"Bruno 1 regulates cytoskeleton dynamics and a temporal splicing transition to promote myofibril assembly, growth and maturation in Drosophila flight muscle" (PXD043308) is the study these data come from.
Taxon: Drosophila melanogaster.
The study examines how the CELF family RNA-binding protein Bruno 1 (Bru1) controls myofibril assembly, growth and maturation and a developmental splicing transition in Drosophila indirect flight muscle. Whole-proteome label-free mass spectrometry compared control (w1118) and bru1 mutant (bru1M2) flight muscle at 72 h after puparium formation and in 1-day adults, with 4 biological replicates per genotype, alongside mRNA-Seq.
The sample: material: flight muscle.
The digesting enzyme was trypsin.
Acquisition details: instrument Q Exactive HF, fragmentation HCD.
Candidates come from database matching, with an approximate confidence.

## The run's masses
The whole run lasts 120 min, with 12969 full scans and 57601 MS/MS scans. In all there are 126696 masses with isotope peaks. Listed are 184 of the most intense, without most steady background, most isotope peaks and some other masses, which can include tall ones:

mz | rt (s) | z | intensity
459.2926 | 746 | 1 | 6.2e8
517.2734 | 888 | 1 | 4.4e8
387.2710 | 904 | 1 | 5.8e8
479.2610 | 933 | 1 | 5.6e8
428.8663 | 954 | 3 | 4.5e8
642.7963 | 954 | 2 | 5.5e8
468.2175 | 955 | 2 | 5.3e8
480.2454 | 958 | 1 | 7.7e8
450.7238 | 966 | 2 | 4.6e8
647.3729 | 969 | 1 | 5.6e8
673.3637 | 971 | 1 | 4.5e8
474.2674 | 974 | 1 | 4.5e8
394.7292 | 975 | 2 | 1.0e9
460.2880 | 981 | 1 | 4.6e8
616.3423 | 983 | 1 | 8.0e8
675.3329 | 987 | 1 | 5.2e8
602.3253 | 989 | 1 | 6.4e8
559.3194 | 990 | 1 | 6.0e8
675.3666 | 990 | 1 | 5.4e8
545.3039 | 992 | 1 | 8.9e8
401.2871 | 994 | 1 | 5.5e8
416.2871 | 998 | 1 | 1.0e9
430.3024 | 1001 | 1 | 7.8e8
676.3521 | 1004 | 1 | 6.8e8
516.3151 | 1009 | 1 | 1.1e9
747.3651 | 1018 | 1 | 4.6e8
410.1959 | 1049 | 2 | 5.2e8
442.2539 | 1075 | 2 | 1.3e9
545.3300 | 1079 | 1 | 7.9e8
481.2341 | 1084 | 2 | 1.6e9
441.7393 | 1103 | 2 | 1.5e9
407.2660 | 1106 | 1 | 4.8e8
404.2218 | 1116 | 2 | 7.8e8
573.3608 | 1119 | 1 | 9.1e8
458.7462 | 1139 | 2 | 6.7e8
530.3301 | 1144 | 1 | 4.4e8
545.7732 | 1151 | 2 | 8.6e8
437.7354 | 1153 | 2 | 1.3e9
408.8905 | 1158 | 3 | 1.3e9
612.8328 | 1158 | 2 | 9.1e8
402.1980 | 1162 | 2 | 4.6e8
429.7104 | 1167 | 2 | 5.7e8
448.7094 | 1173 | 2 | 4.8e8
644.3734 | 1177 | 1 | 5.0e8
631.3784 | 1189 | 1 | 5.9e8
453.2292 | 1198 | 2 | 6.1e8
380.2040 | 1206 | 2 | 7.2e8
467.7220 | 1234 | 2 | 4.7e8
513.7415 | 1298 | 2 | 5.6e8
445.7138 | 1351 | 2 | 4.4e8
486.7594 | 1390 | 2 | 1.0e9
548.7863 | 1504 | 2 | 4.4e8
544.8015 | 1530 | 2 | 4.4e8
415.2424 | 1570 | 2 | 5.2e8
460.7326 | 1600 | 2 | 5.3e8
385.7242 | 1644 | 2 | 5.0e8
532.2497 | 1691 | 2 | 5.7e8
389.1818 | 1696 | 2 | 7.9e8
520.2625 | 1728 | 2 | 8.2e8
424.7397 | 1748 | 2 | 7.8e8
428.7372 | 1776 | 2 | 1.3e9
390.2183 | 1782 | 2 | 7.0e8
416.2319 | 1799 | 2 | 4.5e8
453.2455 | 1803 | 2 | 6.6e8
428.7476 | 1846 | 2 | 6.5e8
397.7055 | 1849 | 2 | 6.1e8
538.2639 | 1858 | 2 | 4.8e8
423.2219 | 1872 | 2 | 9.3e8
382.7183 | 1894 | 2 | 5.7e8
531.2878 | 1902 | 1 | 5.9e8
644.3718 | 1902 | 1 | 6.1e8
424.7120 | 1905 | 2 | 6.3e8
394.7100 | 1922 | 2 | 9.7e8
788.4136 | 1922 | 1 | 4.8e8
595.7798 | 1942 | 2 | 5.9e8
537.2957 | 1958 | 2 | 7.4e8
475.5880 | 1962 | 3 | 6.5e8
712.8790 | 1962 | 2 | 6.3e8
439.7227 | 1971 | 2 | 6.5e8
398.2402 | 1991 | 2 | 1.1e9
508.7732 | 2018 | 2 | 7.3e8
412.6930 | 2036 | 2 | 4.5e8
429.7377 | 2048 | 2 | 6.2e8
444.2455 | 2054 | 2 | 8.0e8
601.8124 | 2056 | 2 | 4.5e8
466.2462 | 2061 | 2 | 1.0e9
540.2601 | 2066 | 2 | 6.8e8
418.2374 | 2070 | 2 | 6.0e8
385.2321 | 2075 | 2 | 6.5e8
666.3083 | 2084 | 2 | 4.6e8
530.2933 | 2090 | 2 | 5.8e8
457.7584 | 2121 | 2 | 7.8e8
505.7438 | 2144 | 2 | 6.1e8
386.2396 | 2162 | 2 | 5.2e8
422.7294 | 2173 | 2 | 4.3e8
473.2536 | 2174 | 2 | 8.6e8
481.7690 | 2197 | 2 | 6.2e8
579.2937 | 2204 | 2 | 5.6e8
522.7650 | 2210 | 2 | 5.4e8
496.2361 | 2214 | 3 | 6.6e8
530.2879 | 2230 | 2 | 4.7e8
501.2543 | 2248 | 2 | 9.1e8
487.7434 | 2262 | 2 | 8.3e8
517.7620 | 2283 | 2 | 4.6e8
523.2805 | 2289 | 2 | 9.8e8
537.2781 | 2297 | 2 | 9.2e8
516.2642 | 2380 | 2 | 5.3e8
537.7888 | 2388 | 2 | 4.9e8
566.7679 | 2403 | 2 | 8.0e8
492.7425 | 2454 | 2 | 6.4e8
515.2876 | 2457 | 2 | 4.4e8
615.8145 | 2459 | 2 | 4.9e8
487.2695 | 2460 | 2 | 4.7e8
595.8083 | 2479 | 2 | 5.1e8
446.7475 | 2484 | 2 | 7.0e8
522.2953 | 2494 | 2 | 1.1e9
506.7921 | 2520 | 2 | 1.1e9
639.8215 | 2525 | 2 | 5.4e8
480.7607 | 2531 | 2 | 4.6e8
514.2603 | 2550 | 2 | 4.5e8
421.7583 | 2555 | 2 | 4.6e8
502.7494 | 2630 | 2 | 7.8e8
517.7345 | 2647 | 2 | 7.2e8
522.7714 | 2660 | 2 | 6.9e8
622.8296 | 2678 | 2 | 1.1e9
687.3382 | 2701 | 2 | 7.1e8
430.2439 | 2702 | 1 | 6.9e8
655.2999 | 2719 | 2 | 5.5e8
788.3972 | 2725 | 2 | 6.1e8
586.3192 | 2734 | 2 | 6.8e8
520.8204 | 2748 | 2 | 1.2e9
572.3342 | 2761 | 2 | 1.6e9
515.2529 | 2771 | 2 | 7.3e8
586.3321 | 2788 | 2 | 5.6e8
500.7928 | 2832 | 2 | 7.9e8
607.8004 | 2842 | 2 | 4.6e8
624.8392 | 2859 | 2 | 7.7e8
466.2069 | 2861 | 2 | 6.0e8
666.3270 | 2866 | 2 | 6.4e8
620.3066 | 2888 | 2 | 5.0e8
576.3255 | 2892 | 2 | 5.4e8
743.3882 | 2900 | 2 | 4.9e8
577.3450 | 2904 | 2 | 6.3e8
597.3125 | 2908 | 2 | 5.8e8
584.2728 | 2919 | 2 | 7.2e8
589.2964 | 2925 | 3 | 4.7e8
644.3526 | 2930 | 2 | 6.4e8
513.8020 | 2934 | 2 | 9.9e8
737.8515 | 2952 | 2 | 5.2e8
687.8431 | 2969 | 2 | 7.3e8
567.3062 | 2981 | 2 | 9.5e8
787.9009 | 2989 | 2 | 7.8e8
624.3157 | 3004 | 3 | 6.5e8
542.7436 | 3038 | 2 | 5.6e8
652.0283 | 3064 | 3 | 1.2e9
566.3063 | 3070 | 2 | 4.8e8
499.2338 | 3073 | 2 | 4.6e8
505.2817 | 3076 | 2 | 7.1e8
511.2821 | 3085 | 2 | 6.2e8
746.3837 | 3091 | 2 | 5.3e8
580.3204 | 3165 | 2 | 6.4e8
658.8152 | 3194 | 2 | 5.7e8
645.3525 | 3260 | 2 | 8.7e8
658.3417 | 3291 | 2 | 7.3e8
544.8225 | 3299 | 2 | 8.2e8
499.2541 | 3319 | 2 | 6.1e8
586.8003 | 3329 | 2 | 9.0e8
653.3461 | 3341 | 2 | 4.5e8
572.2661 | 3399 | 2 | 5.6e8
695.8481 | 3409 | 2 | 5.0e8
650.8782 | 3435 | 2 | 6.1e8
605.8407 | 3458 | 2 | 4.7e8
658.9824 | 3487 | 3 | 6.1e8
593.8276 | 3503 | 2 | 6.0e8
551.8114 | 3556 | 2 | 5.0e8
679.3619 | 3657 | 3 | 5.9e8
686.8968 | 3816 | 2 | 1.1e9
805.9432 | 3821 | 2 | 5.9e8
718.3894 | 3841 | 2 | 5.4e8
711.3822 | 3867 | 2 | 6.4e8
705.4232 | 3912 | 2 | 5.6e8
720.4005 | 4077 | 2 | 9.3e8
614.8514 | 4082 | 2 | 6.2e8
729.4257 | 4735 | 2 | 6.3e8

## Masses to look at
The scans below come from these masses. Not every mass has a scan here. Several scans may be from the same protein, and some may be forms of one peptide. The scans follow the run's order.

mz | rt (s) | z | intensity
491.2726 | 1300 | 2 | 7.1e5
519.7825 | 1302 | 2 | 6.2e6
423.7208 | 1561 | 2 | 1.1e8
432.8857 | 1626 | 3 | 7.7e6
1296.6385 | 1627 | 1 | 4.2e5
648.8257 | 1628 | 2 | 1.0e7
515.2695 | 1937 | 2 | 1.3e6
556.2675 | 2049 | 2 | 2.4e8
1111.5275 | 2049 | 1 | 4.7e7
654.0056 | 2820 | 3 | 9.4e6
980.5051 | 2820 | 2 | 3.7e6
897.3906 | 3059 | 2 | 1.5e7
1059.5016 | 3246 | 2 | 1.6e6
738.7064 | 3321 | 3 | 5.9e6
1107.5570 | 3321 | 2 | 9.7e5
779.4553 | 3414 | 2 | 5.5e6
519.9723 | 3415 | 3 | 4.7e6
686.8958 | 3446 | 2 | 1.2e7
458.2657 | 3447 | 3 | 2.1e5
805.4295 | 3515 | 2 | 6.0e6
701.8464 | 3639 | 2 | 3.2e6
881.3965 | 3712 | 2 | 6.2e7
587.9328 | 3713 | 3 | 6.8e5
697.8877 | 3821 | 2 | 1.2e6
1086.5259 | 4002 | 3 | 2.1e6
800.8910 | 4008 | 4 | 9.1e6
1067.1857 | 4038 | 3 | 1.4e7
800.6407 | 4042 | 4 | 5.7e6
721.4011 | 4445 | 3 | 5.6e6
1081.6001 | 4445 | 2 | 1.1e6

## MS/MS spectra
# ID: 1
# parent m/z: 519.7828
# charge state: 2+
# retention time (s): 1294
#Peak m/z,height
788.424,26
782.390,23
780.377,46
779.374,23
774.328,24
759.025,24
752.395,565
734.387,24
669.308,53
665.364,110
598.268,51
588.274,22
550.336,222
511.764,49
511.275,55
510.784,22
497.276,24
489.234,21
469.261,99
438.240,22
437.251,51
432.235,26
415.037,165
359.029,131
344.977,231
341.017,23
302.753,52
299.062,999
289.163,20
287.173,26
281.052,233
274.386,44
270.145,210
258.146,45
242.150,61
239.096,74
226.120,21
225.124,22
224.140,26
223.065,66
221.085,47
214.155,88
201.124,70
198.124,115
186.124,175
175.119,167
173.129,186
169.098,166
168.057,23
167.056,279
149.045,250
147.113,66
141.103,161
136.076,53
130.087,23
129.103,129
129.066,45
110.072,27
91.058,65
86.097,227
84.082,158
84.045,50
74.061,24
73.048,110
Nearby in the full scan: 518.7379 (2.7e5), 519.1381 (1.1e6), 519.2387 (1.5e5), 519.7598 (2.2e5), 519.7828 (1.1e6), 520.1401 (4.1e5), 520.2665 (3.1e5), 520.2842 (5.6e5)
Putative peptide: TK[+57.0215]SDIYVR
ID confidence: 90%
Close rivals: none
Peak identities:
175.119 → y1
437.251 → y3
550.336 → y4
665.364 → y5
752.395 → y6
469.261 → y7²⁺
287.173 → b2
489.234 → b4
734.387 → y6-H2O
270.145 → b2-NH3
74.061 → a1
510.784 → parent-H2O²⁺
511.275 → parent-NH3²⁺
86.097 → imm. L/I
136.076 → imm. Y

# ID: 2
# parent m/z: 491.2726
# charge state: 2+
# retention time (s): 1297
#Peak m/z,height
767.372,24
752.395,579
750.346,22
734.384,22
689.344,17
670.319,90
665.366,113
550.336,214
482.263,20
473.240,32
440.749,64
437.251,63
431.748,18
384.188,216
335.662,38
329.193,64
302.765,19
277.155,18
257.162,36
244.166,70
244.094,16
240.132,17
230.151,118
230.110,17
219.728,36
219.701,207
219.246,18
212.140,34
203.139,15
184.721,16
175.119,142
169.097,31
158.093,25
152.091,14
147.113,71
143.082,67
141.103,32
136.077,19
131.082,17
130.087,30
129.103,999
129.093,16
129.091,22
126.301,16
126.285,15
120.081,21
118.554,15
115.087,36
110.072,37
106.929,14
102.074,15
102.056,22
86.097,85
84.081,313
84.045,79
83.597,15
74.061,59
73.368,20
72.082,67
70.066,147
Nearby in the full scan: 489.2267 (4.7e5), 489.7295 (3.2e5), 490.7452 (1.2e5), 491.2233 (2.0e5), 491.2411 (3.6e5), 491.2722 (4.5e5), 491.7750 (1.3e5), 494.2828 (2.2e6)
Against scan 1, this peptide measures about 57.02 Da lighter. The peaks in common include that scan's y1, y3, y4, y5 and y6. Shifted by that mass, divided by the ion's charge: scan 1's b2 to 230.151, y7²⁺ to 440.749.
Putative peptide: TKSDIYVR
ID confidence: 99%
Close rivals: none
Peak identities:
175.119 → y1
437.251 → y3
550.336 → y4
665.366 → y5
752.395 → y6
440.749 → y7²⁺
230.151 → b2
158.093 → y1-NH3
257.162 → y2-NH3
734.384 → y6-H2O
431.748 → y7-H2O²⁺
212.140 → b2-H2O
74.061 → a1
482.263 → parent-H2O²⁺
72.082 → imm. V
84.081 → imm. K-NH3
86.097 → imm. L/I
136.077 → imm. Y

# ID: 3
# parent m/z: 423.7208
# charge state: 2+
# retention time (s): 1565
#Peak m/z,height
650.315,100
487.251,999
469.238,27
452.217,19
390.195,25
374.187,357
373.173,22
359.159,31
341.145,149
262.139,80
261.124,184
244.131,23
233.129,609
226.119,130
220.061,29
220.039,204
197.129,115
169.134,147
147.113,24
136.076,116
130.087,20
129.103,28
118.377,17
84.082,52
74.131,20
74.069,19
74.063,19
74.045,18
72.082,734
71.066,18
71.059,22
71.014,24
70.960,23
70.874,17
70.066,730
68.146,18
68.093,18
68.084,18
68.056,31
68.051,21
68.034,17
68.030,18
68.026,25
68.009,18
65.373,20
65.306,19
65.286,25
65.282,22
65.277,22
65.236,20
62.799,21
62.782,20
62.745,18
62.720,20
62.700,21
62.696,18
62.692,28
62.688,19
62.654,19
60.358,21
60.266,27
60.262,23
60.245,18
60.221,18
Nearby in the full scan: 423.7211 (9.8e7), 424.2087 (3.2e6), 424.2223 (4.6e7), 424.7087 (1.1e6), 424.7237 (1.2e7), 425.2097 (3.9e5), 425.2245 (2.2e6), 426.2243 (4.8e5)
Putative peptide: VPYPQDK
ID confidence: 99%
Close rivals: none
Peak identities:
147.113 → y1
262.139 → y2
390.195 → y3
487.251 → y4
244.131 → y4²⁺
650.315 → y5
374.187 → y6²⁺
197.129 → b2
129.103 → y1-H2O
130.087 → y1-NH3
373.173 → y3-NH3
469.238 → y4-H2O
169.134 → a2
226.119 → internal-PQ
233.129 → internal-PY-CO
261.124 → internal-PY
341.145 → internal-PQD
70.066 → imm. P
72.082 → imm. V
84.082 → imm. K-NH3
136.076 → imm. Y

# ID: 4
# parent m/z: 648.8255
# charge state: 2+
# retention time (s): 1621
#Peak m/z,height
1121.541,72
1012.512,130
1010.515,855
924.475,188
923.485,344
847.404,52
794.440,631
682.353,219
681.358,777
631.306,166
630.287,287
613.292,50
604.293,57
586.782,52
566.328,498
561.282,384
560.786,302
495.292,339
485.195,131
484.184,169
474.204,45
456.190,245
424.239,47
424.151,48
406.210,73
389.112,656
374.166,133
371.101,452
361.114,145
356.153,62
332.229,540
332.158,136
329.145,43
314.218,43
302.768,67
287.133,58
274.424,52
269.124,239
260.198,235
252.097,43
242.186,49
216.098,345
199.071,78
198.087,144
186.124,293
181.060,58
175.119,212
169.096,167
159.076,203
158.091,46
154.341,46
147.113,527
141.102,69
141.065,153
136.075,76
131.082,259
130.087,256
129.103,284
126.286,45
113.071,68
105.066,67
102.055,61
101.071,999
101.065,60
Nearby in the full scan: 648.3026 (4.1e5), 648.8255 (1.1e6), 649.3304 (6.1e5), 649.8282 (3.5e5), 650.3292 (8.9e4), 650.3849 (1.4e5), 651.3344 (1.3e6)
Putative peptide: ASQSEIDAYK[+57.0215]K
ID confidence: 90%
Close rivals: none
Peak identities:
147.113 → y1
332.229 → y2
495.292 → y3
566.328 → y4
681.358 → y5
794.440 → y6
923.485 → y7
1010.515 → y8
159.076 → b2
287.133 → b3
374.166 → b4
129.103 → y1-H2O
130.087 → y1-NH3
314.218 → y2-H2O
1121.541 → y9-NH3
560.786 → y9-H2O²⁺
561.282 → y9-NH3²⁺
141.065 → b2-H2O
269.124 → b3-H2O
356.153 → b4-H2O
485.195 → b5-H2O
131.082 → a2
198.087 → internal-SQ-H2O
216.098 → internal-SQ
101.071 → imm. Q
102.055 → imm. E
136.075 → imm. Y

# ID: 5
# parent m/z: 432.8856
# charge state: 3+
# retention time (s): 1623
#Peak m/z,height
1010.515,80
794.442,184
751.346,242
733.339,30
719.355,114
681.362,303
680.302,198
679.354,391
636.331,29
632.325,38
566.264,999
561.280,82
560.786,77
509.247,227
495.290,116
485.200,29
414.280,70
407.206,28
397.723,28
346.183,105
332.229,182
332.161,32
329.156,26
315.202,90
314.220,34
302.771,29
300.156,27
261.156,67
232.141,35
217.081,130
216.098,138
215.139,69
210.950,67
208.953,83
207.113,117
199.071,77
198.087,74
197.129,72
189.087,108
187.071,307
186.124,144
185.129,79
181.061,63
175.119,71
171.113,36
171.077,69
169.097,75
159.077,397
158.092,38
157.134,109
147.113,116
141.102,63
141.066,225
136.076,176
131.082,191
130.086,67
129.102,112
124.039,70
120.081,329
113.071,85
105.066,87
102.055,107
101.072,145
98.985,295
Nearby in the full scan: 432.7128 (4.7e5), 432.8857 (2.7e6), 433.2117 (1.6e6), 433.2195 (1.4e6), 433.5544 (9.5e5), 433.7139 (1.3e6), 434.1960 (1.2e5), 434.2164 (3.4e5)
Same neutral mass as scan 4, at another charge and at about the same time. Shared peaks include scan 4's b2, y1, y2, y3, y5, y6 and y8.
Putative peptide: ASQSEIDAYK[+57.0215]K
ID confidence: 90%
Close rivals: none
Peak identities:
147.113 → y1
332.229 → y2
495.290 → y3
681.362 → y5
794.442 → y6
397.723 → y6²⁺
1010.515 → y8
159.077 → b2
129.102 → y1-H2O
130.086 → y1-NH3
314.220 → y2-H2O
315.202 → y2-NH3
560.786 → y9-H2O²⁺
561.280 → y9-NH3²⁺
141.066 → b2-H2O
485.200 → b5-H2O
131.082 → a2
300.156 → internal-IDA
101.072 → imm. Q
102.055 → imm. E
136.076 → imm. Y

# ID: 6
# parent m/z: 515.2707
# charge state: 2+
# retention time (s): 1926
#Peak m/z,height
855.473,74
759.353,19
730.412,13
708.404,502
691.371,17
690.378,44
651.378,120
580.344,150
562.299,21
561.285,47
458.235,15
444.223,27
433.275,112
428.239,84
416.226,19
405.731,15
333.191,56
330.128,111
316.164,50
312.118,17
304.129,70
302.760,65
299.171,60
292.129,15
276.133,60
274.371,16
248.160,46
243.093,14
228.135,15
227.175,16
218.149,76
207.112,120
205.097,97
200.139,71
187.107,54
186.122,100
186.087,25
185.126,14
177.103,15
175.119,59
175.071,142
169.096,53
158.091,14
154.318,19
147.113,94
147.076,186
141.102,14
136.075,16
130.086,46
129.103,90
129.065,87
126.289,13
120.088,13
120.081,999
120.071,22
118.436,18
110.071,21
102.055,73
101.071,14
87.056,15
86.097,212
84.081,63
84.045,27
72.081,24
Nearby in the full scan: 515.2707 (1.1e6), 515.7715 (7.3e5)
Putative peptide: SSFGAFK[+57.0215]TK
ID confidence: 90%
Close rivals: none
Peak identities:
147.113 → y1
248.160 → y2
433.275 → y3
580.344 → y4
651.378 → y5
708.404 → y6
855.473 → y7
428.239 → y7²⁺
175.071 → b2
129.103 → y1-H2O
130.086 → y1-NH3
691.371 → y6-NH3
304.129 → b3-H2O
147.076 → a2
101.071 → internal-GA-CO
129.065 → internal-GA
177.103 → internal-FG-CO
205.097 → internal-FG
276.133 → internal-FGA
292.129 → internal-SFG
333.191 → internal-FK[+57.0215]
84.081 → imm. K-NH3
120.081 → imm. F

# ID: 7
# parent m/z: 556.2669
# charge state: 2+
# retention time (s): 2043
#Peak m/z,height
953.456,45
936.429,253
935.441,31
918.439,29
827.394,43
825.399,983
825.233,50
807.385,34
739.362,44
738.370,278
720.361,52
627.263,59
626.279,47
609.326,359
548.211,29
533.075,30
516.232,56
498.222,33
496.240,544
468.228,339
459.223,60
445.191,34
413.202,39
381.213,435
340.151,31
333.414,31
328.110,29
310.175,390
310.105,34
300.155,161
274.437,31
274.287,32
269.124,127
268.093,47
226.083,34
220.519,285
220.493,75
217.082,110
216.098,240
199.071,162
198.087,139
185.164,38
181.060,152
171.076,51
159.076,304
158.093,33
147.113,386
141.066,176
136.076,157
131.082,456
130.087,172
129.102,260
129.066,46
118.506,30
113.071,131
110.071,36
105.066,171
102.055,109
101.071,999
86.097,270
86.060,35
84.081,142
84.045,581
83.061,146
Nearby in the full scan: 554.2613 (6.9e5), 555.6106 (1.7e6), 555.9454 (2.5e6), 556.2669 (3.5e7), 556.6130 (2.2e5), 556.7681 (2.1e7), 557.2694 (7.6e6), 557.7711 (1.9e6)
Relative to scan 5, the neutral mass is about 185.12 Da lighter. Shared peaks include scan 5's b2 and y1. Shifted by that mass: that scan's y3 to 310.175 (y2 here), y5 to 496.240 (y4 here), y6 to 609.326 (y5 here), y8 to 825.399 (y7 here).
Putative peptide: ASQSEIDAYK
ID confidence: 99%
Close rivals: none
Peak identities:
147.113 → y1
310.175 → y2
381.213 → y3
496.240 → y4
609.326 → y5
738.370 → y6
825.399 → y7
413.202 → y7²⁺
953.456 → y8
159.076 → b2
129.102 → y1-H2O
130.087 → y1-NH3
720.361 → y6-H2O
807.385 → y7-H2O
935.441 → y8-H2O
936.429 → y8-NH3
468.228 → y8-H2O²⁺
141.066 → b2-H2O
269.124 → b3-H2O
131.082 → a2
198.087 → internal-SQ-H2O
199.071 → internal-SE-H2O
216.098 → internal-SQ
217.082 → internal-SE
300.155 → internal-IDA
445.191 → internal-SEID
84.045 → imm. E-H2O
84.081 → imm. K-NH3
86.097 → imm. L/I
101.071 → imm. Q
102.055 → imm. E
136.076 → imm. Y

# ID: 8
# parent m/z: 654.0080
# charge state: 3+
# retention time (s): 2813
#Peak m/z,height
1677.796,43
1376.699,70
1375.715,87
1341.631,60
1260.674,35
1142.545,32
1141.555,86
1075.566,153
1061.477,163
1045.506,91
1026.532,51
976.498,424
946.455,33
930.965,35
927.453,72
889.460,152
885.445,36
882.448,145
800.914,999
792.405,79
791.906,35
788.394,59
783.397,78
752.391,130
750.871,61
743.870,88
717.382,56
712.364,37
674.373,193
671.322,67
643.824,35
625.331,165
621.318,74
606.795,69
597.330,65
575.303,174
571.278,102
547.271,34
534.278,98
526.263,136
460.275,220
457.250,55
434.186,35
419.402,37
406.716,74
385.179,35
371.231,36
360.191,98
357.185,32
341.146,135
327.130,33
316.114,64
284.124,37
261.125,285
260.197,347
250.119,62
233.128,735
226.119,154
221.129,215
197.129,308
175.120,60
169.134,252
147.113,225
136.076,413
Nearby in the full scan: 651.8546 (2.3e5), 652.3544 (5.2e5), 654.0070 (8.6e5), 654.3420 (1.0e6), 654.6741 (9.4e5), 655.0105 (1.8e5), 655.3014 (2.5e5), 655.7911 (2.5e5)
Relative to scan 3, the neutral mass is about 1113.58 Da heavier. The peaks in common include that scan's b2 and y1. Moved by the same mass, divided by the ion's charge: that scan's y2 to 1375.715 (y12 here), y4²⁺ to 800.914 (y14²⁺ here), y6²⁺ to 930.965 (y16²⁺ here).
Putative peptide: VPYPQDK[+57.0215]VSSQVDAEIK
ID confidence: 90%
Close rivals: none
Peak identities:
147.113 → y1
260.197 → y2
460.275 → y4
575.303 → y5
674.373 → y6
889.460 → y8
976.498 → y9
1075.566 → y10
1260.674 → y11
1375.715 → y12
752.391 → y13²⁺
800.914 → y14²⁺
534.278 → y14³⁺
882.448 → y15²⁺
930.965 → y16²⁺
197.129 → b2
360.191 → b3
457.250 → b4
885.445 → b7
643.824 → b11²⁺
750.871 → b13²⁺
371.231 → y3-H2O
743.870 → y13-NH3²⁺
791.906 → y14-H2O²⁺
792.405 → y14-NH3²⁺
1141.555 → b10-NH3
571.278 → b10-NH3²⁺
169.134 → a2
226.119 → internal-PQ
233.128 → internal-PY-CO
261.125 → internal-PY
316.114 → internal-DAE
341.146 → internal-PQD
526.263 → internal-PQDK[+57.0215]
625.331 → internal-PQDK[+57.0215]V
712.364 → internal-PQDK[+57.0215]VS
136.076 → imm. Y

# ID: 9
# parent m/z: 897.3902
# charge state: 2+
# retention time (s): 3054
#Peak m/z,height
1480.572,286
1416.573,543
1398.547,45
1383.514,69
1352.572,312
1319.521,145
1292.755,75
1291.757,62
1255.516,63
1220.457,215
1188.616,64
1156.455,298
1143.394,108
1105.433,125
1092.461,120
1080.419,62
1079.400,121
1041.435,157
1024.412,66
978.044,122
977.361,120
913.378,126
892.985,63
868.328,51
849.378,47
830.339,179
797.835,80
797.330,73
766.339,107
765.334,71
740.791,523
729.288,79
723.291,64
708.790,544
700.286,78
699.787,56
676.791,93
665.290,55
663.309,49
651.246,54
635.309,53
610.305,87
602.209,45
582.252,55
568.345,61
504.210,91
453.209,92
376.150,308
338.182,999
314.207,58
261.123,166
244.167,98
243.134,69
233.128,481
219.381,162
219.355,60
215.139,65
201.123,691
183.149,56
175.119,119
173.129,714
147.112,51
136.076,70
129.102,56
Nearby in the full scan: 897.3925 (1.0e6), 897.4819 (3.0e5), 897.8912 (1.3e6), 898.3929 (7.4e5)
Putative peptide: SLLPYDQM[+15.9949]TM[+15.9949]EDYR
ID confidence: 99%
Close rivals: none
Peak identities:
175.119 → y1
338.182 → y2
453.209 → y3
582.252 → y4
729.288 → y5
830.339 → y6
977.361 → y7
1105.433 → y8
1220.457 → y9
1383.514 → y10
1480.572 → y11
740.791 → y11²⁺
797.330 → y12²⁺
201.123 → b2
314.207 → b3
665.290 → y5-CH4SO
766.339 → y6-CH4SO
913.378 → y7-CH4SO
1041.435 → y8-CH4SO
1156.455 → y9-CH4SO
1319.521 → y10-CH4SO
1416.573 → y11-CH4SO
708.790 → y11-CH4SO²⁺
765.334 → y12-CH4SO²⁺
173.129 → a2
233.128 → internal-PY-CO
261.123 → internal-PY
376.150 → internal-PYD
504.210 → internal-PYDQ
651.246 → internal-PYDQM[+15.9949]
136.076 → imm. Y
797.835 → y12²⁺ 13C

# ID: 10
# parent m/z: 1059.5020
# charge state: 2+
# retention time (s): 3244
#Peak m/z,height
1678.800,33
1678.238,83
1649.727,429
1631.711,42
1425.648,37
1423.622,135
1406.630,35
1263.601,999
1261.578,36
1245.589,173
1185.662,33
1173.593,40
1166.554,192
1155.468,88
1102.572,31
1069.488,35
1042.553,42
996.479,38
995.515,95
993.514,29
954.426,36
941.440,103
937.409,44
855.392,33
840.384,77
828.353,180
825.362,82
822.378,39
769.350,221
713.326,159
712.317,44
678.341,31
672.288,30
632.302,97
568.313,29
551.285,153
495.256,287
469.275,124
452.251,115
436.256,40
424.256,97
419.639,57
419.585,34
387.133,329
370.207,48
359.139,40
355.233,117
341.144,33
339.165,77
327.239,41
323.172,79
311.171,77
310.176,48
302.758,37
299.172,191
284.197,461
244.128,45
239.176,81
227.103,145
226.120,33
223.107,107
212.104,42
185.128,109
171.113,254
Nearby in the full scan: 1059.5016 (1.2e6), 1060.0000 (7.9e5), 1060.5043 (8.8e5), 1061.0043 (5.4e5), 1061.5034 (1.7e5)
Putative peptide: AVLANPEC[+57.0215]PPQIDW[+31.9898]ANYK
ID confidence: 90%
Close rivals: none
Peak identities:
310.176 → y2
495.256 → y4
713.326 → y5
828.353 → y6
941.440 → y7
1069.488 → y8
1166.554 → y9
1263.601 → y10
632.302 → y10²⁺
1423.622 → y11
712.317 → y11²⁺
1649.727 → y13
825.362 → y13²⁺
171.113 → b2
284.197 → b3
355.233 → b4
469.275 → b5
855.392 → b8
1245.589 → y10-H2O
1631.711 → y13-H2O
452.251 → b5-NH3
678.341 → b7-NH3
327.239 → a4
185.128 → internal-LA
212.104 → internal-NP
226.120 → internal-PQ
227.103 → internal-PE
299.172 → internal-LAN
323.172 → internal-PPQ
341.144 → internal-NPE
387.133 → internal-PEC[+57.0215]
436.256 → internal-PPQI
551.285 → internal-PPQID
769.350 → internal-PPQIDW[+31.9898]

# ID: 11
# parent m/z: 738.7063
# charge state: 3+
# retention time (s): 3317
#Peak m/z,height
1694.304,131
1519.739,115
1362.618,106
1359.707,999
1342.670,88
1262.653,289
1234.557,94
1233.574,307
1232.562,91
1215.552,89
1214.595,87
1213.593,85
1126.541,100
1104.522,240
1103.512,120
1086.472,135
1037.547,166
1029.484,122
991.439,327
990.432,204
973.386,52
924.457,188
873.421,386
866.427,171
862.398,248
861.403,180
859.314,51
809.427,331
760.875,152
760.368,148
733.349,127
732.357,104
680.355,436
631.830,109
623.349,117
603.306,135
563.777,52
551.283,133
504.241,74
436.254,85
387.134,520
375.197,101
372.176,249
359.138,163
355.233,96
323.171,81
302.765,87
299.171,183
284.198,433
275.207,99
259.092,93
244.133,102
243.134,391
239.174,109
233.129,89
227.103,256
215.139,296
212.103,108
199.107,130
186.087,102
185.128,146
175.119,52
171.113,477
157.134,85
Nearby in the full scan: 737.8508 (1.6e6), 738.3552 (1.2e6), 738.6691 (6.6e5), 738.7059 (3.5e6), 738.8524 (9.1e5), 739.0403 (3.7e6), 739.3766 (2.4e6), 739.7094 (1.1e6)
Relative to scan 10, the neutral mass is about 96.11 Da heavier. Recurring here: scan 10's b2, b3 and b4. Shifted by that mass: that scan's y5 to 809.427 (y6 here), y6 to 924.457 (y7 here), y7 to 1037.547 (y8 here), y9 to 1262.653 (y10 here), y10 to 1359.707 (y11 here).
Putative peptide: AVLANPEC[+57.0215]PPQIDWANYKK
ID confidence: 99%
Close rivals: none
Peak identities:
275.207 → y2
623.349 → y5
809.427 → y6
924.457 → y7
1037.547 → y8
1262.653 → y10
631.830 → y10²⁺
1359.707 → y11
680.355 → y11²⁺
1519.739 → y12
760.368 → y12²⁺
873.421 → y14²⁺
171.113 → b2
284.198 → b3
355.233 → b4
1342.670 → y11-NH3
299.171 → internal-LAN
323.171 → internal-PPQ
387.134 → internal-PEC[+57.0215]
436.254 → internal-PPQI
551.283 → internal-PPQID
760.875 → y12²⁺ 13C
Probably mixed in: IEELEEEVEAER [z=2] - y1 175.119, b2 243.134, b3 372.176, y3 375.197, y4 504.241, y5 603.306, y6 732.357, y8 990.432, y10 1232.562

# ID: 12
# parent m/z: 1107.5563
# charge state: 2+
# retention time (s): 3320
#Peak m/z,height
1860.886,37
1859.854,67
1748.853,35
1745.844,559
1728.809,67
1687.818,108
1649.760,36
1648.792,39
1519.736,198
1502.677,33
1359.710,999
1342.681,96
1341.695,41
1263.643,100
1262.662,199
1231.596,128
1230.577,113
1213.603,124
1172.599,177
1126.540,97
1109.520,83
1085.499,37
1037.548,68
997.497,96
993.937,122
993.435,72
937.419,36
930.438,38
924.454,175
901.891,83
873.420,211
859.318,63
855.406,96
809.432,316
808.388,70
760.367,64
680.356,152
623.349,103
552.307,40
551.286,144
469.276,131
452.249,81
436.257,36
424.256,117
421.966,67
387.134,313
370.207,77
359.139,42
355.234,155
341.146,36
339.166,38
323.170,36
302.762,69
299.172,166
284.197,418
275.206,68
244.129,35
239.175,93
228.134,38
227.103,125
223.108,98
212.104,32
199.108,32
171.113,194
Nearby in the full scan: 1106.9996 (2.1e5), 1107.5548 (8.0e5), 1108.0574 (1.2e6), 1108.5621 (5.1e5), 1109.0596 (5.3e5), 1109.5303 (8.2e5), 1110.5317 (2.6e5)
Same neutral mass as scan 11, in a different charge state and at about the same time. Recurring here: scan 11's y7, y8, y10, y11, y11²⁺, y12, y12²⁺ and y14²⁺.
Putative peptide: AVLANPEC[+57.0215]PPQIDWANYKK
ID confidence: 99%
Close rivals: none
Peak identities:
275.206 → y2
552.307 → y4
623.349 → y5
809.432 → y6
924.454 → y7
1037.548 → y8
1262.662 → y10
1359.710 → y11
680.356 → y11²⁺
1519.736 → y12
760.367 → y12²⁺
1648.792 → y13
1745.844 → y14
873.420 → y14²⁺
1859.854 → y15
930.438 → y15²⁺
171.113 → b2
284.197 → b3
355.234 → b4
469.276 → b5
855.406 → b8
1341.695 → y11-H2O
1342.681 → y11-NH3
1728.809 → y14-NH3
452.249 → b5-NH3
199.108 → internal-PE-CO
212.104 → internal-NP
227.103 → internal-PE
299.172 → internal-LAN
323.170 → internal-PPQ
341.146 → internal-NPE
387.134 → internal-PEC[+57.0215]
436.257 → internal-PPQI
551.286 → internal-PPQID

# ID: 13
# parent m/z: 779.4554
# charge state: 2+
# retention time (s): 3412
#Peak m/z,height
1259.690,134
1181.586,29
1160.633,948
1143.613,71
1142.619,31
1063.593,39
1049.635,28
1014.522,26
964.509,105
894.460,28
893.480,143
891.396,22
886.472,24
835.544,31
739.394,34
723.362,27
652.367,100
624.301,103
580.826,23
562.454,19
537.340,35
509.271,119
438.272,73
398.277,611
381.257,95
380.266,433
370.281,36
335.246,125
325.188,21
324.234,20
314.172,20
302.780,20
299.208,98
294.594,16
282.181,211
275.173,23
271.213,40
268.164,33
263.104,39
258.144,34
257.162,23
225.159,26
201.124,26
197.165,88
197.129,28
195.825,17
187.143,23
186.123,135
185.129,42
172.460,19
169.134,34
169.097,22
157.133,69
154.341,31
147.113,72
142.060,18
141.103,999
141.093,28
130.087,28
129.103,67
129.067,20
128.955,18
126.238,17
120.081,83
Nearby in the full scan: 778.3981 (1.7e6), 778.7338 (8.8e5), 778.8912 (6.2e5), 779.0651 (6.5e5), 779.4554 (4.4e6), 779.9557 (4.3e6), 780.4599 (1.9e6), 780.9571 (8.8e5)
Putative peptide: K[+57.0215]LVPVAGLVDSFQK
ID confidence: 65%
Close rivals: [+57.0215]-KLVPVAGLVDSFQK, 25%
Positional isomers that this scan does not fully resolve.
Peak identities under the best match:
147.113 → y1
275.173 → y2
509.271 → y4
624.301 → y5
723.362 → y6
893.480 → y8
964.509 → y9
1063.593 → y10
1160.633 → y11
580.826 → y11²⁺
1259.690 → y12
299.208 → b2
398.277 → b3
835.544 → b8
1049.635 → b10
129.103 → y1-H2O
130.087 → y1-NH3
257.162 → y2-H2O
258.144 → y2-NH3
1142.619 → y11-H2O
1143.613 → y11-NH3
282.181 → b2-NH3
380.266 → b3-H2O
381.257 → b3-NH3
271.213 → a2
370.281 → a3
129.067 → internal-AG
169.134 → internal-VP-CO
197.129 → internal-VP
268.164 → internal-PVA
325.188 → internal-PVAG
438.272 → internal-PVAGL
537.340 → internal-PVAGLV
120.081 → imm. F

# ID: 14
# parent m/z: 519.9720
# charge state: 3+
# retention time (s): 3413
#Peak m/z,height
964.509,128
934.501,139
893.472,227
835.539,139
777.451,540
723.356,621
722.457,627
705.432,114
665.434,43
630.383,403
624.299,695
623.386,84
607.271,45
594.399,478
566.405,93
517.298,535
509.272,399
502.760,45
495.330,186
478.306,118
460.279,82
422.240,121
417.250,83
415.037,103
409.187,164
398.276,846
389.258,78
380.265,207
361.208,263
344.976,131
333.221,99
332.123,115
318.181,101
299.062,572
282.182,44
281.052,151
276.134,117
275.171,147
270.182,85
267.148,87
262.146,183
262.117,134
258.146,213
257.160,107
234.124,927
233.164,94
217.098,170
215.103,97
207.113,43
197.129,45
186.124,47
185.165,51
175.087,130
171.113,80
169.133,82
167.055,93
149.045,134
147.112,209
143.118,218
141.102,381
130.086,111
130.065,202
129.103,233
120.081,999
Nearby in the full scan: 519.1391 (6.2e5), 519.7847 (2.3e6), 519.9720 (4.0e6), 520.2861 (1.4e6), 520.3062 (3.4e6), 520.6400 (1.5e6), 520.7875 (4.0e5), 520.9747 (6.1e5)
Putative peptide: K[+57.0215]LVPVAGLVDSFQK
ID confidence: 60%
Close rivals: [+57.0215]-KLVPVAGLVDSFQK, 30%
Positional isomers that this scan does not fully resolve.
Peak identities under the best match:
147.112 → y1
275.171 → y2
422.240 → y3
509.272 → y4
624.299 → y5
893.472 → y8
964.509 → y9
398.276 → b3
495.330 → b4
594.399 → b5
665.434 → b6
333.221 → b6²⁺
722.457 → b7
835.539 → b8
129.103 → y1-H2O
130.086 → y1-NH3
257.160 → y2-H2O
258.146 → y2-NH3
607.271 → y5-NH3
282.182 → b2-NH3
141.102 → b2-H2O²⁺
380.265 → b3-H2O
478.306 → b4-NH3
705.432 → b7-NH3
566.405 → a5
143.118 → internal-VA-CO
169.133 → internal-VP-CO
171.113 → internal-VA
197.129 → internal-VP
215.103 → internal-VD
270.182 → internal-GLV
276.134 → internal-FQ
120.081 → imm. F

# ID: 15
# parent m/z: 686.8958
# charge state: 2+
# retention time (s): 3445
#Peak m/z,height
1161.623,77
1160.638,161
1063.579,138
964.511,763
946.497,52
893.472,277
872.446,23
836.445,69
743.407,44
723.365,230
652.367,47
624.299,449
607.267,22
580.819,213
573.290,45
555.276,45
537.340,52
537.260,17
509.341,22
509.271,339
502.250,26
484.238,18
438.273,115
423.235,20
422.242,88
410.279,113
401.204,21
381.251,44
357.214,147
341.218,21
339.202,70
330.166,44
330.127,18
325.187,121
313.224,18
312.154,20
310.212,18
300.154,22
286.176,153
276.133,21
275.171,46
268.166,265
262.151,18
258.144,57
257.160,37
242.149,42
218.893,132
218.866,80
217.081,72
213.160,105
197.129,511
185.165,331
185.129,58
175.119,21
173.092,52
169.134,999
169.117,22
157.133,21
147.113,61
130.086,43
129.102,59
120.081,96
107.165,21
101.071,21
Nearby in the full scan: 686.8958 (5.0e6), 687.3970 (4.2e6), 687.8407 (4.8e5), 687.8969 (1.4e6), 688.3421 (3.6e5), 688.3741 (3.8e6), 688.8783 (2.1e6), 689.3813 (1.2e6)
Putative peptide: LVPVAGLVDSFQK
ID confidence: 99%
Close rivals: none
Peak identities:
147.113 → y1
275.171 → y2
422.242 → y3
509.271 → y4
624.299 → y5
723.365 → y6
836.445 → y7
893.472 → y8
964.511 → y9
1063.579 → y10
1160.638 → y11
580.819 → y11²⁺
213.160 → b2
310.212 → b3
537.340 → b6
129.102 → y1-H2O
130.086 → y1-NH3
257.160 → y2-H2O
258.144 → y2-NH3
607.267 → y5-NH3
946.497 → y9-H2O
185.165 → a2
509.341 → a6
169.134 → internal-VP-CO
197.129 → internal-VP
242.149 → internal-AGL
268.166 → internal-PVA
276.133 → internal-FQ
325.187 → internal-PVAG
341.218 → internal-VAGL
438.273 → internal-PVAGL
101.071 → imm. Q
120.081 → imm. F

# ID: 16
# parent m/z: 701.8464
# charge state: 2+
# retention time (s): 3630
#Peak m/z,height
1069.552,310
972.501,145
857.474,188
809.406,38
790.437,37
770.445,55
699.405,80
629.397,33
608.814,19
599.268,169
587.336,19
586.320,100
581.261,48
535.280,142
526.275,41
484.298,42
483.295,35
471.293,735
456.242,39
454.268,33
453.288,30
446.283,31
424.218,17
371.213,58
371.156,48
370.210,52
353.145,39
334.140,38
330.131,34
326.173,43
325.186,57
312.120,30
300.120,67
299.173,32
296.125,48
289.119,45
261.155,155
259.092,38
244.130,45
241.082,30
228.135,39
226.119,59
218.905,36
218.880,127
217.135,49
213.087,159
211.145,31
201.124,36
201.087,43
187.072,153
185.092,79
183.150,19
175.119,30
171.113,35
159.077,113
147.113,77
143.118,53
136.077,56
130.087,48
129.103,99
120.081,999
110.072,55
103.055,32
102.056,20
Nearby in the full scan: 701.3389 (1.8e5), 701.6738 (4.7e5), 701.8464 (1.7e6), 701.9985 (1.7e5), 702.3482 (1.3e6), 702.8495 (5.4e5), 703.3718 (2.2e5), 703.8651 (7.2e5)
Putative peptide: DAFPDSALDPLNK
ID confidence: 99%
Close rivals: none
Peak identities:
147.113 → y1
261.155 → y2
471.293 → y4
586.320 → y5
699.405 → y6
770.445 → y7
857.474 → y8
972.501 → y9
1069.552 → y10
535.280 → y10²⁺
608.814 → y11²⁺
187.072 → b2
334.140 → b3
129.103 → y1-H2O
130.087 → y1-NH3
244.130 → y2-NH3
454.268 → y4-NH3
526.275 → y10-H2O²⁺
159.077 → a2
183.150 → internal-PL-CO
185.092 → internal-PD-CO
211.145 → internal-PL
213.087 → internal-PD
228.135 → internal-LN
300.120 → internal-PDS
325.186 → internal-PLN
326.173 → internal-LDP
371.156 → internal-PDSA
599.268 → internal-PDSALD
120.081 → imm. F

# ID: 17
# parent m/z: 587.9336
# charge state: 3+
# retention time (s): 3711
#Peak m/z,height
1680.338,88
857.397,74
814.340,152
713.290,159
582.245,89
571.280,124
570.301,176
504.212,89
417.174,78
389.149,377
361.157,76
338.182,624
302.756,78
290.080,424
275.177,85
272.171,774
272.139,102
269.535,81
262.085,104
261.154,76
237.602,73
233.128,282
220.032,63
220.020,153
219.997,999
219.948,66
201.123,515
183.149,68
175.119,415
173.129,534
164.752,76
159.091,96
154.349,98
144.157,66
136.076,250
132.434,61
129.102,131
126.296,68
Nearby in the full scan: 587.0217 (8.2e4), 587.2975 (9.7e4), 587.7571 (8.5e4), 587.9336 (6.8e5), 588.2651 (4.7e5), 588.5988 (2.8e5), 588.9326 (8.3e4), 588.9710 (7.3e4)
Relative to scan 9, this peptide measures about 31.99 Da lighter. The peaks in common include that scan's b2, y1, y2 and y4.
Putative peptide: SLLPYDQMTMEDYR
ID confidence: 90%
Close rivals: none
Peak identities:
175.119 → y1
338.182 → y2
582.245 → y4
713.290 → y5
814.340 → y6
201.123 → b2
173.129 → a2
504.212 → internal-PYDQ
136.076 → imm. Y

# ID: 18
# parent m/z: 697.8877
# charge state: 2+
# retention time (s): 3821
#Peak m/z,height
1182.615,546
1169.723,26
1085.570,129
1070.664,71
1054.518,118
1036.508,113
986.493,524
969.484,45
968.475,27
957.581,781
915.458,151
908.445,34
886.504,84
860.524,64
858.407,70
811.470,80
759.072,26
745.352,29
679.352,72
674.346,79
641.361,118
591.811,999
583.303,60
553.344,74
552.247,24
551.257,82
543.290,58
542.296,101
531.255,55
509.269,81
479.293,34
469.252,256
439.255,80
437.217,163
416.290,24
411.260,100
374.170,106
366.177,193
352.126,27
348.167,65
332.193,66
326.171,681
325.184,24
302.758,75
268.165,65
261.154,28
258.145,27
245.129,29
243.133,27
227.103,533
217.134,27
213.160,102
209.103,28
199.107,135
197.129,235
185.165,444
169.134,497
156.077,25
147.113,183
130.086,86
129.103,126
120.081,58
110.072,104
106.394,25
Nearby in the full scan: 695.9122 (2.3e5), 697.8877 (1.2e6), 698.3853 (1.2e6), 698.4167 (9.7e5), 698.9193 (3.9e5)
Against scan 15, the neutral mass is about 21.98 Da heavier. Shared peaks include scan 15's b2, y1 and y4. Shifted by that mass: scan 15's y6 to 745.352, y8 to 915.458, y9 to 986.493, y10 to 1085.570, y11 to 1182.615.
Putative peptide: LVPVAGLVDSFQK, carrying a sodium ion in place of a proton (+21.982 Da) at an undetermined site
ID confidence: 90%
Close rivals: none
Peak identities:
147.113 → y1
509.269 → y4
745.352 → y6
915.458 → y8
986.493 → y9
1085.570 → y10
543.290 → y10²⁺
1182.615 → y11
591.811 → y11²⁺
213.160 → b2
886.504 → b9
129.103 → y1-H2O
130.086 → y1-NH3
258.145 → y2-NH3
968.475 → y9-H2O
583.303 → y11-NH3²⁺
185.165 → a2
268.165 → internal-PVA
120.081 → imm. F

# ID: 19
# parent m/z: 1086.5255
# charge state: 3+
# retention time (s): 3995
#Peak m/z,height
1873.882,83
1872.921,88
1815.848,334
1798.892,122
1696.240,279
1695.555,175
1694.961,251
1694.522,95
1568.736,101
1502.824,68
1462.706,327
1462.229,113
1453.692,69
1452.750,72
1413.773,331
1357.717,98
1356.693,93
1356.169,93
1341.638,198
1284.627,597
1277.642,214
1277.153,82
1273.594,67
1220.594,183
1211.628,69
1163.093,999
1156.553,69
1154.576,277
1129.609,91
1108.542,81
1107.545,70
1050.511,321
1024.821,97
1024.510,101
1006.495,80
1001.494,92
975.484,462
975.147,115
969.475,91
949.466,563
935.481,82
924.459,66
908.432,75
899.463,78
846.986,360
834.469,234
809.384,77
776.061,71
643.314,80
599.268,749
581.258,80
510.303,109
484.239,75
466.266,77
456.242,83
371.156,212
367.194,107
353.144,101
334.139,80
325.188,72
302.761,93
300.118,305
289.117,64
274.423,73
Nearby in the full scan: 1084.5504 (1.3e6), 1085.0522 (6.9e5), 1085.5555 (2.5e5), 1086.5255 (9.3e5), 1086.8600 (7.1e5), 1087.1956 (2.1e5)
Putative peptide: DAFPDSALDPLNK[+58.0055]PTFWPHTPEEQVGYK
ID confidence: 40%
Close rivals: none
Peak identities:
367.194 → y3
466.266 → y4
949.466 → y8
1050.511 → y9
1284.627 → y11
809.384 → y13²⁺
1815.848 → y15
908.432 → y15²⁺
1001.494 → y16²⁺
1277.642 → y21²⁺
1356.693 → y23²⁺
1462.706 → y25²⁺
334.139 → b3
1453.692 → y12-NH3
1154.576 → y19-H2O²⁺
300.118 → internal-PDS
325.188 → internal-PLN
371.156 → internal-PDSA
484.239 → internal-PDSAL
599.268 → internal-PDSALD

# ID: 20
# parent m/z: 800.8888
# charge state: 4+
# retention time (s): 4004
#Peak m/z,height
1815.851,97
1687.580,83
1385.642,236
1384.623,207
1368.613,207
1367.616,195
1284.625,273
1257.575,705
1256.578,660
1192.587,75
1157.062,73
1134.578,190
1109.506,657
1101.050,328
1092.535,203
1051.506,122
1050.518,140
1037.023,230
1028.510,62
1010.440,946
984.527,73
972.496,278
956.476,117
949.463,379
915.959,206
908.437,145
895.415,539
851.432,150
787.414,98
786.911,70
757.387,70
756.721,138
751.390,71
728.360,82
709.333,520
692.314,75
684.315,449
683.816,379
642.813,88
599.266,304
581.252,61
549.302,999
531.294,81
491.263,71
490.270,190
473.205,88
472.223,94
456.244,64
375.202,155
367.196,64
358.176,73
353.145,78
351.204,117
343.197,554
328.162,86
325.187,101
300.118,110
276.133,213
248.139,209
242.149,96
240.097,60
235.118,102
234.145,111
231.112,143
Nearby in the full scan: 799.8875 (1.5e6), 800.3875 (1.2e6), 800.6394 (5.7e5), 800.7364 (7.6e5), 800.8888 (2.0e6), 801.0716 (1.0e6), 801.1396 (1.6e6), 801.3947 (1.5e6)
Putative peptide: DAFPDSALDPLNKPTFWPHTPEEQVGYK as its M+1 isotope
ID confidence: 70%
Close rivals: DAFPDSALDPLN[+0.9840]KPTFWPHTPEEQVGYK, 5%
The extra dalton could be deamidation or an isotope peak.
Peak identities under the best match:
367.196 → y3
949.463 → y8
1050.518 → y9
1284.625 → y11
642.813 → y11²⁺
1815.851 → y15
908.437 → y15²⁺
972.496 → y16²⁺
1134.578 → y19²⁺
756.721 → y19³⁺
1256.578 → b12
684.315 → b13-NH3²⁺
300.118 → internal-PDS
325.187 → internal-PLN
599.266 → internal-PDSALD
1257.575 → b12 13C

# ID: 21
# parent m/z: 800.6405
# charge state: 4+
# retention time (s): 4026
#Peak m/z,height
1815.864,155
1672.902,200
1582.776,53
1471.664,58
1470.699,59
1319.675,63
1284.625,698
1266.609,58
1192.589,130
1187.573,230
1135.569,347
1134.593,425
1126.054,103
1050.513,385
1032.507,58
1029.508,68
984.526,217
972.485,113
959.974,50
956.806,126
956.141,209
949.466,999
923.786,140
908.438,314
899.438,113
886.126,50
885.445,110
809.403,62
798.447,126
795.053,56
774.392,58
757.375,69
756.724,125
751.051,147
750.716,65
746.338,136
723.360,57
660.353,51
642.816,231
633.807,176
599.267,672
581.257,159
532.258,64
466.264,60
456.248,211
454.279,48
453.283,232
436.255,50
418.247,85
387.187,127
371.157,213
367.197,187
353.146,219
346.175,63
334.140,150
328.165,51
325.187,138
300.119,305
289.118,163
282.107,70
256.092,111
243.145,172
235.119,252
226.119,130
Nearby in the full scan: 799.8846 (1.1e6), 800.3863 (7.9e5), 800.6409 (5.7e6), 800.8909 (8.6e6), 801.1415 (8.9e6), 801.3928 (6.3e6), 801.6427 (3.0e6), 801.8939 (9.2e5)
Putative peptide: DAFPDSALDPLNKPTFWPHTPEEQVGYK
ID confidence: 99%
Close rivals: none
Peak identities:
367.197 → y3
466.264 → y4
723.360 → y6
949.466 → y8
1050.513 → y9
1187.573 → y10
1284.625 → y11
642.816 → y11²⁺
1470.699 → y12
1815.864 → y15
908.438 → y15²⁺
972.485 → y16²⁺
1029.508 → y17²⁺
1134.593 → y19²⁺
756.724 → y19³⁺
795.053 → y20³⁺
885.445 → y23³⁺
923.786 → y24³⁺
956.141 → y25³⁺
334.140 → b3
1582.776 → b15
1126.054 → b20²⁺
1032.507 → y9-H2O
1266.609 → y11-H2O
633.807 → y11-H2O²⁺
899.438 → y15-H2O²⁺
235.119 → internal-PH
243.145 → internal-NK
282.107 → internal-PDS-H2O
300.119 → internal-PDS
325.187 → internal-PLN
328.165 → internal-PTF-H2O
346.175 → internal-PTF
371.157 → internal-PDSA
387.187 → internal-DSAL
453.283 → internal-PLNK
532.258 → internal-PTFW
599.267 → internal-PDSALD

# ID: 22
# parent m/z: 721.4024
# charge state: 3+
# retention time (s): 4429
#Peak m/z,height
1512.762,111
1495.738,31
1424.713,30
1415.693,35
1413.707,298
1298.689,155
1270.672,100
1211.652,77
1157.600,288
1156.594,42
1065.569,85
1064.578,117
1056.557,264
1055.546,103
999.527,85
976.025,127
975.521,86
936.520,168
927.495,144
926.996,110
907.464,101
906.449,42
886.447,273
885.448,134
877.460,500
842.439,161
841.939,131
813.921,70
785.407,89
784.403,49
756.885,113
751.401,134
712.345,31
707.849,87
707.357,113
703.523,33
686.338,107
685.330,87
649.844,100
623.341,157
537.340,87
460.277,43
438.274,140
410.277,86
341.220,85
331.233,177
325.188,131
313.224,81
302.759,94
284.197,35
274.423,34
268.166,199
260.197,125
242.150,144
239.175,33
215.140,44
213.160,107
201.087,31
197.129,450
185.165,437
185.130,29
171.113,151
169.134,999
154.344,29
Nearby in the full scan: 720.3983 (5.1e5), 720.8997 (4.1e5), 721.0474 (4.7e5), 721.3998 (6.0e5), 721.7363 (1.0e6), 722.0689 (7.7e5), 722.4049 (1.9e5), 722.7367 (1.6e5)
Compared with scan 15, this peptide measures about 789.41 Da heavier. The peaks in common include that scan's b2 and b6. Shifted by that mass: that scan's y1 to 936.520 (y7 here), y2 to 1064.578 (y8 here), y3 to 1211.652 (y9 here), y4 to 1298.689 (y10 here), y5 to 1413.707 (y11 here).
Putative peptide: LVPVAGLVDSFQK[+57.0215]QYEALK
ID confidence: 90%
Close rivals: none
Peak identities:
260.197 → y2
331.233 → y3
460.277 → y4
623.341 → y5
751.401 → y6
936.520 → y7
1064.578 → y8
1211.652 → y9
1298.689 → y10
649.844 → y10²⁺
1413.707 → y11
707.357 → y11²⁺
1512.762 → y12
756.885 → y12²⁺
841.939 → y14²⁺
877.460 → y15²⁺
926.996 → y16²⁺
975.521 → y17²⁺
213.160 → b2
537.340 → b6
313.224 → y3-H2O
1495.738 → y12-NH3
907.464 → b16-H2O²⁺
999.527 → b18-H2O²⁺
185.165 → a2
169.134 → internal-VP-CO
171.113 → internal-VA
185.130 → internal-AL
197.129 → internal-VP
201.087 → internal-EA
242.150 → internal-AGL
268.166 → internal-PVA
325.188 → internal-PVAG
341.220 → internal-VAGL
438.274 → internal-PVAGL
842.439 → y14²⁺ 13C
927.495 → y16²⁺ 13C
976.025 → y17²⁺ 13C

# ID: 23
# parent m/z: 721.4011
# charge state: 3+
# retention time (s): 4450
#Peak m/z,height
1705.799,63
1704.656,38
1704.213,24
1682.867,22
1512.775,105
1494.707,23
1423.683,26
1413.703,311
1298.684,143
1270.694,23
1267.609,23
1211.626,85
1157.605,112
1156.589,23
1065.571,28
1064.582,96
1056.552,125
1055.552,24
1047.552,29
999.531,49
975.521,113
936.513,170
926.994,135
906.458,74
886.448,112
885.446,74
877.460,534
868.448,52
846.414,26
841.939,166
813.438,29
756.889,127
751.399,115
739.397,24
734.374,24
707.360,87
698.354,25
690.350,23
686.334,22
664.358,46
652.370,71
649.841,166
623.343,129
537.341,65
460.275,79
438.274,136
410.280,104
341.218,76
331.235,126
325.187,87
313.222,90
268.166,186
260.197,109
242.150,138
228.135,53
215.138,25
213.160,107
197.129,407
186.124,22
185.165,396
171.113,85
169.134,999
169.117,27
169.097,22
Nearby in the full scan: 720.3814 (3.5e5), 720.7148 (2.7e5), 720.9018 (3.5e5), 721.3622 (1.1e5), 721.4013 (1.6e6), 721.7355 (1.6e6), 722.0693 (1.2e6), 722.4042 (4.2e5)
Same precursor as scan 22 and at about the same time. Recurring here: scan 22's y11, y11²⁺, y12, y12²⁺, y14²⁺, y15²⁺, y16²⁺ and y17²⁺.
Putative peptide: LVPVAGLVDSFQK[+57.0215]QYEALK
ID confidence: 90%
Close rivals: none
Peak identities:
260.197 → y2
331.235 → y3
460.275 → y4
623.343 → y5
751.399 → y6
936.513 → y7
1064.582 → y8
1211.626 → y9
1298.684 → y10
649.841 → y10²⁺
1413.703 → y11
707.360 → y11²⁺
1512.775 → y12
756.889 → y12²⁺
813.438 → y13²⁺
1682.867 → y14
841.939 → y14²⁺
877.460 → y15²⁺
926.994 → y16²⁺
975.521 → y17²⁺
213.160 → b2
537.341 → b6
313.222 → y3-H2O
734.374 → y6-NH3
1047.552 → y8-NH3
698.354 → y11-H2O²⁺
868.448 → y15-H2O²⁺
999.531 → b18-H2O²⁺
185.165 → a2
169.134 → internal-VP-CO
171.113 → internal-VA
197.129 → internal-VP
228.135 → internal-VAG
242.150 → internal-AGL
268.166 → internal-PVA
325.187 → internal-PVAG
341.218 → internal-VAGL
438.274 → internal-PVAGL

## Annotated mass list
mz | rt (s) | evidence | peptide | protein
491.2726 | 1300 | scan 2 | TKSDIYVR | ATPsynD
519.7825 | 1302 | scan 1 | TK[+57.0215]SDIYVR | ATPsynD
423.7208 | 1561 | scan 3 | VPYPQDK | ATPsynD
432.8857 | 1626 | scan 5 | ASQSEIDAYK[+57.0215]K | ATPsynD
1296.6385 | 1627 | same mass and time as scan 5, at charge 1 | ASQSEIDAYK[+57.0215]K | ATPsynD
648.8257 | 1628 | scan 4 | ASQSEIDAYK[+57.0215]K | ATPsynD
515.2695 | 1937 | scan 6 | SSFGAFK[+57.0215]TK | ATPsynD
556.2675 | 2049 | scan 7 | ASQSEIDAYK | ATPsynD
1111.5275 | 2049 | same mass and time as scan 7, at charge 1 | ASQSEIDAYK | ATPsynD
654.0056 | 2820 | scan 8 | VPYPQDK[+57.0215]VSSQVDAEIK | ATPsynD
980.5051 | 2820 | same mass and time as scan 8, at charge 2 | VPYPQDK[+57.0215]VSSQVDAEIK | ATPsynD
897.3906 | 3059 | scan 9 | SLLPYDQM[+15.9949]TM[+15.9949]EDYR | ATPsynD
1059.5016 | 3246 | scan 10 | AVLANPEC[+57.0215]PPQIDW[+31.9898]ANYK | ATPsynD
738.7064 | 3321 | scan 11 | AVLANPEC[+57.0215]PPQIDWANYKK | ATPsynD
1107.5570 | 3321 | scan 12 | AVLANPEC[+57.0215]PPQIDWANYKK | ATPsynD
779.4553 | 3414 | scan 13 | K[+57.0215]LVPVAGLVDSFQK (site uncertain) | ATPsynD
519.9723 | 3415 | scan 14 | K[+57.0215]LVPVAGLVDSFQK (site uncertain) | ATPsynD
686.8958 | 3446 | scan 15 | LVPVAGLVDSFQK | ATPsynD
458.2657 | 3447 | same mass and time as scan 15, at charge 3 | LVPVAGLVDSFQK | ATPsynD
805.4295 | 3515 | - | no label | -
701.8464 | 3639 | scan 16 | DAFPDSALDPLNK | ATPsynD
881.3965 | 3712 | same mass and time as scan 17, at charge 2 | SLLPYDQMTMEDYR | ATPsynD
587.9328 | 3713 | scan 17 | SLLPYDQMTMEDYR | ATPsynD
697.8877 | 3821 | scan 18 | LVPVAGLVDSFQK with a sodium ion in place of a proton (+21.982 Da); the site is not settled | ATPsynD
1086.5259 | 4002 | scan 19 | DAFPDSALDPLNK[+58.0055]PTFWPHTPEEQVGYK (only a guess) | ATPsynD, if the peptide is right
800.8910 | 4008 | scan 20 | DAFPDSALDPLNKPTFWPHTPEEQVGYK as its M+1 isotope (uncertain) | ATPsynD, if the peptide is right
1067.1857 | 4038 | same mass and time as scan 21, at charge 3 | DAFPDSALDPLNKPTFWPHTPEEQVGYK | ATPsynD
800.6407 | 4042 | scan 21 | DAFPDSALDPLNKPTFWPHTPEEQVGYK | ATPsynD
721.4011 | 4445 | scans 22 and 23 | LVPVAGLVDSFQK[+57.0215]QYEALK | ATPsynD
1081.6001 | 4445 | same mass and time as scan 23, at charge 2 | LVPVAGLVDSFQK[+57.0215]QYEALK | ATPsynD

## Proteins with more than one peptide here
- Scans 1, 2, 3, 4, 5, 6, 7, 8, 9, 10, 11, 12, 13, 14, 15, 16, 17, 18, 21, 22 and 23: 14 peptides of ATP synthase subunit d, mitochondrial (ATPsynD, Q24251). These scans cover residues 26-106 and 124-165 of its 178 residues. Scans 19 and 20 may belong here too.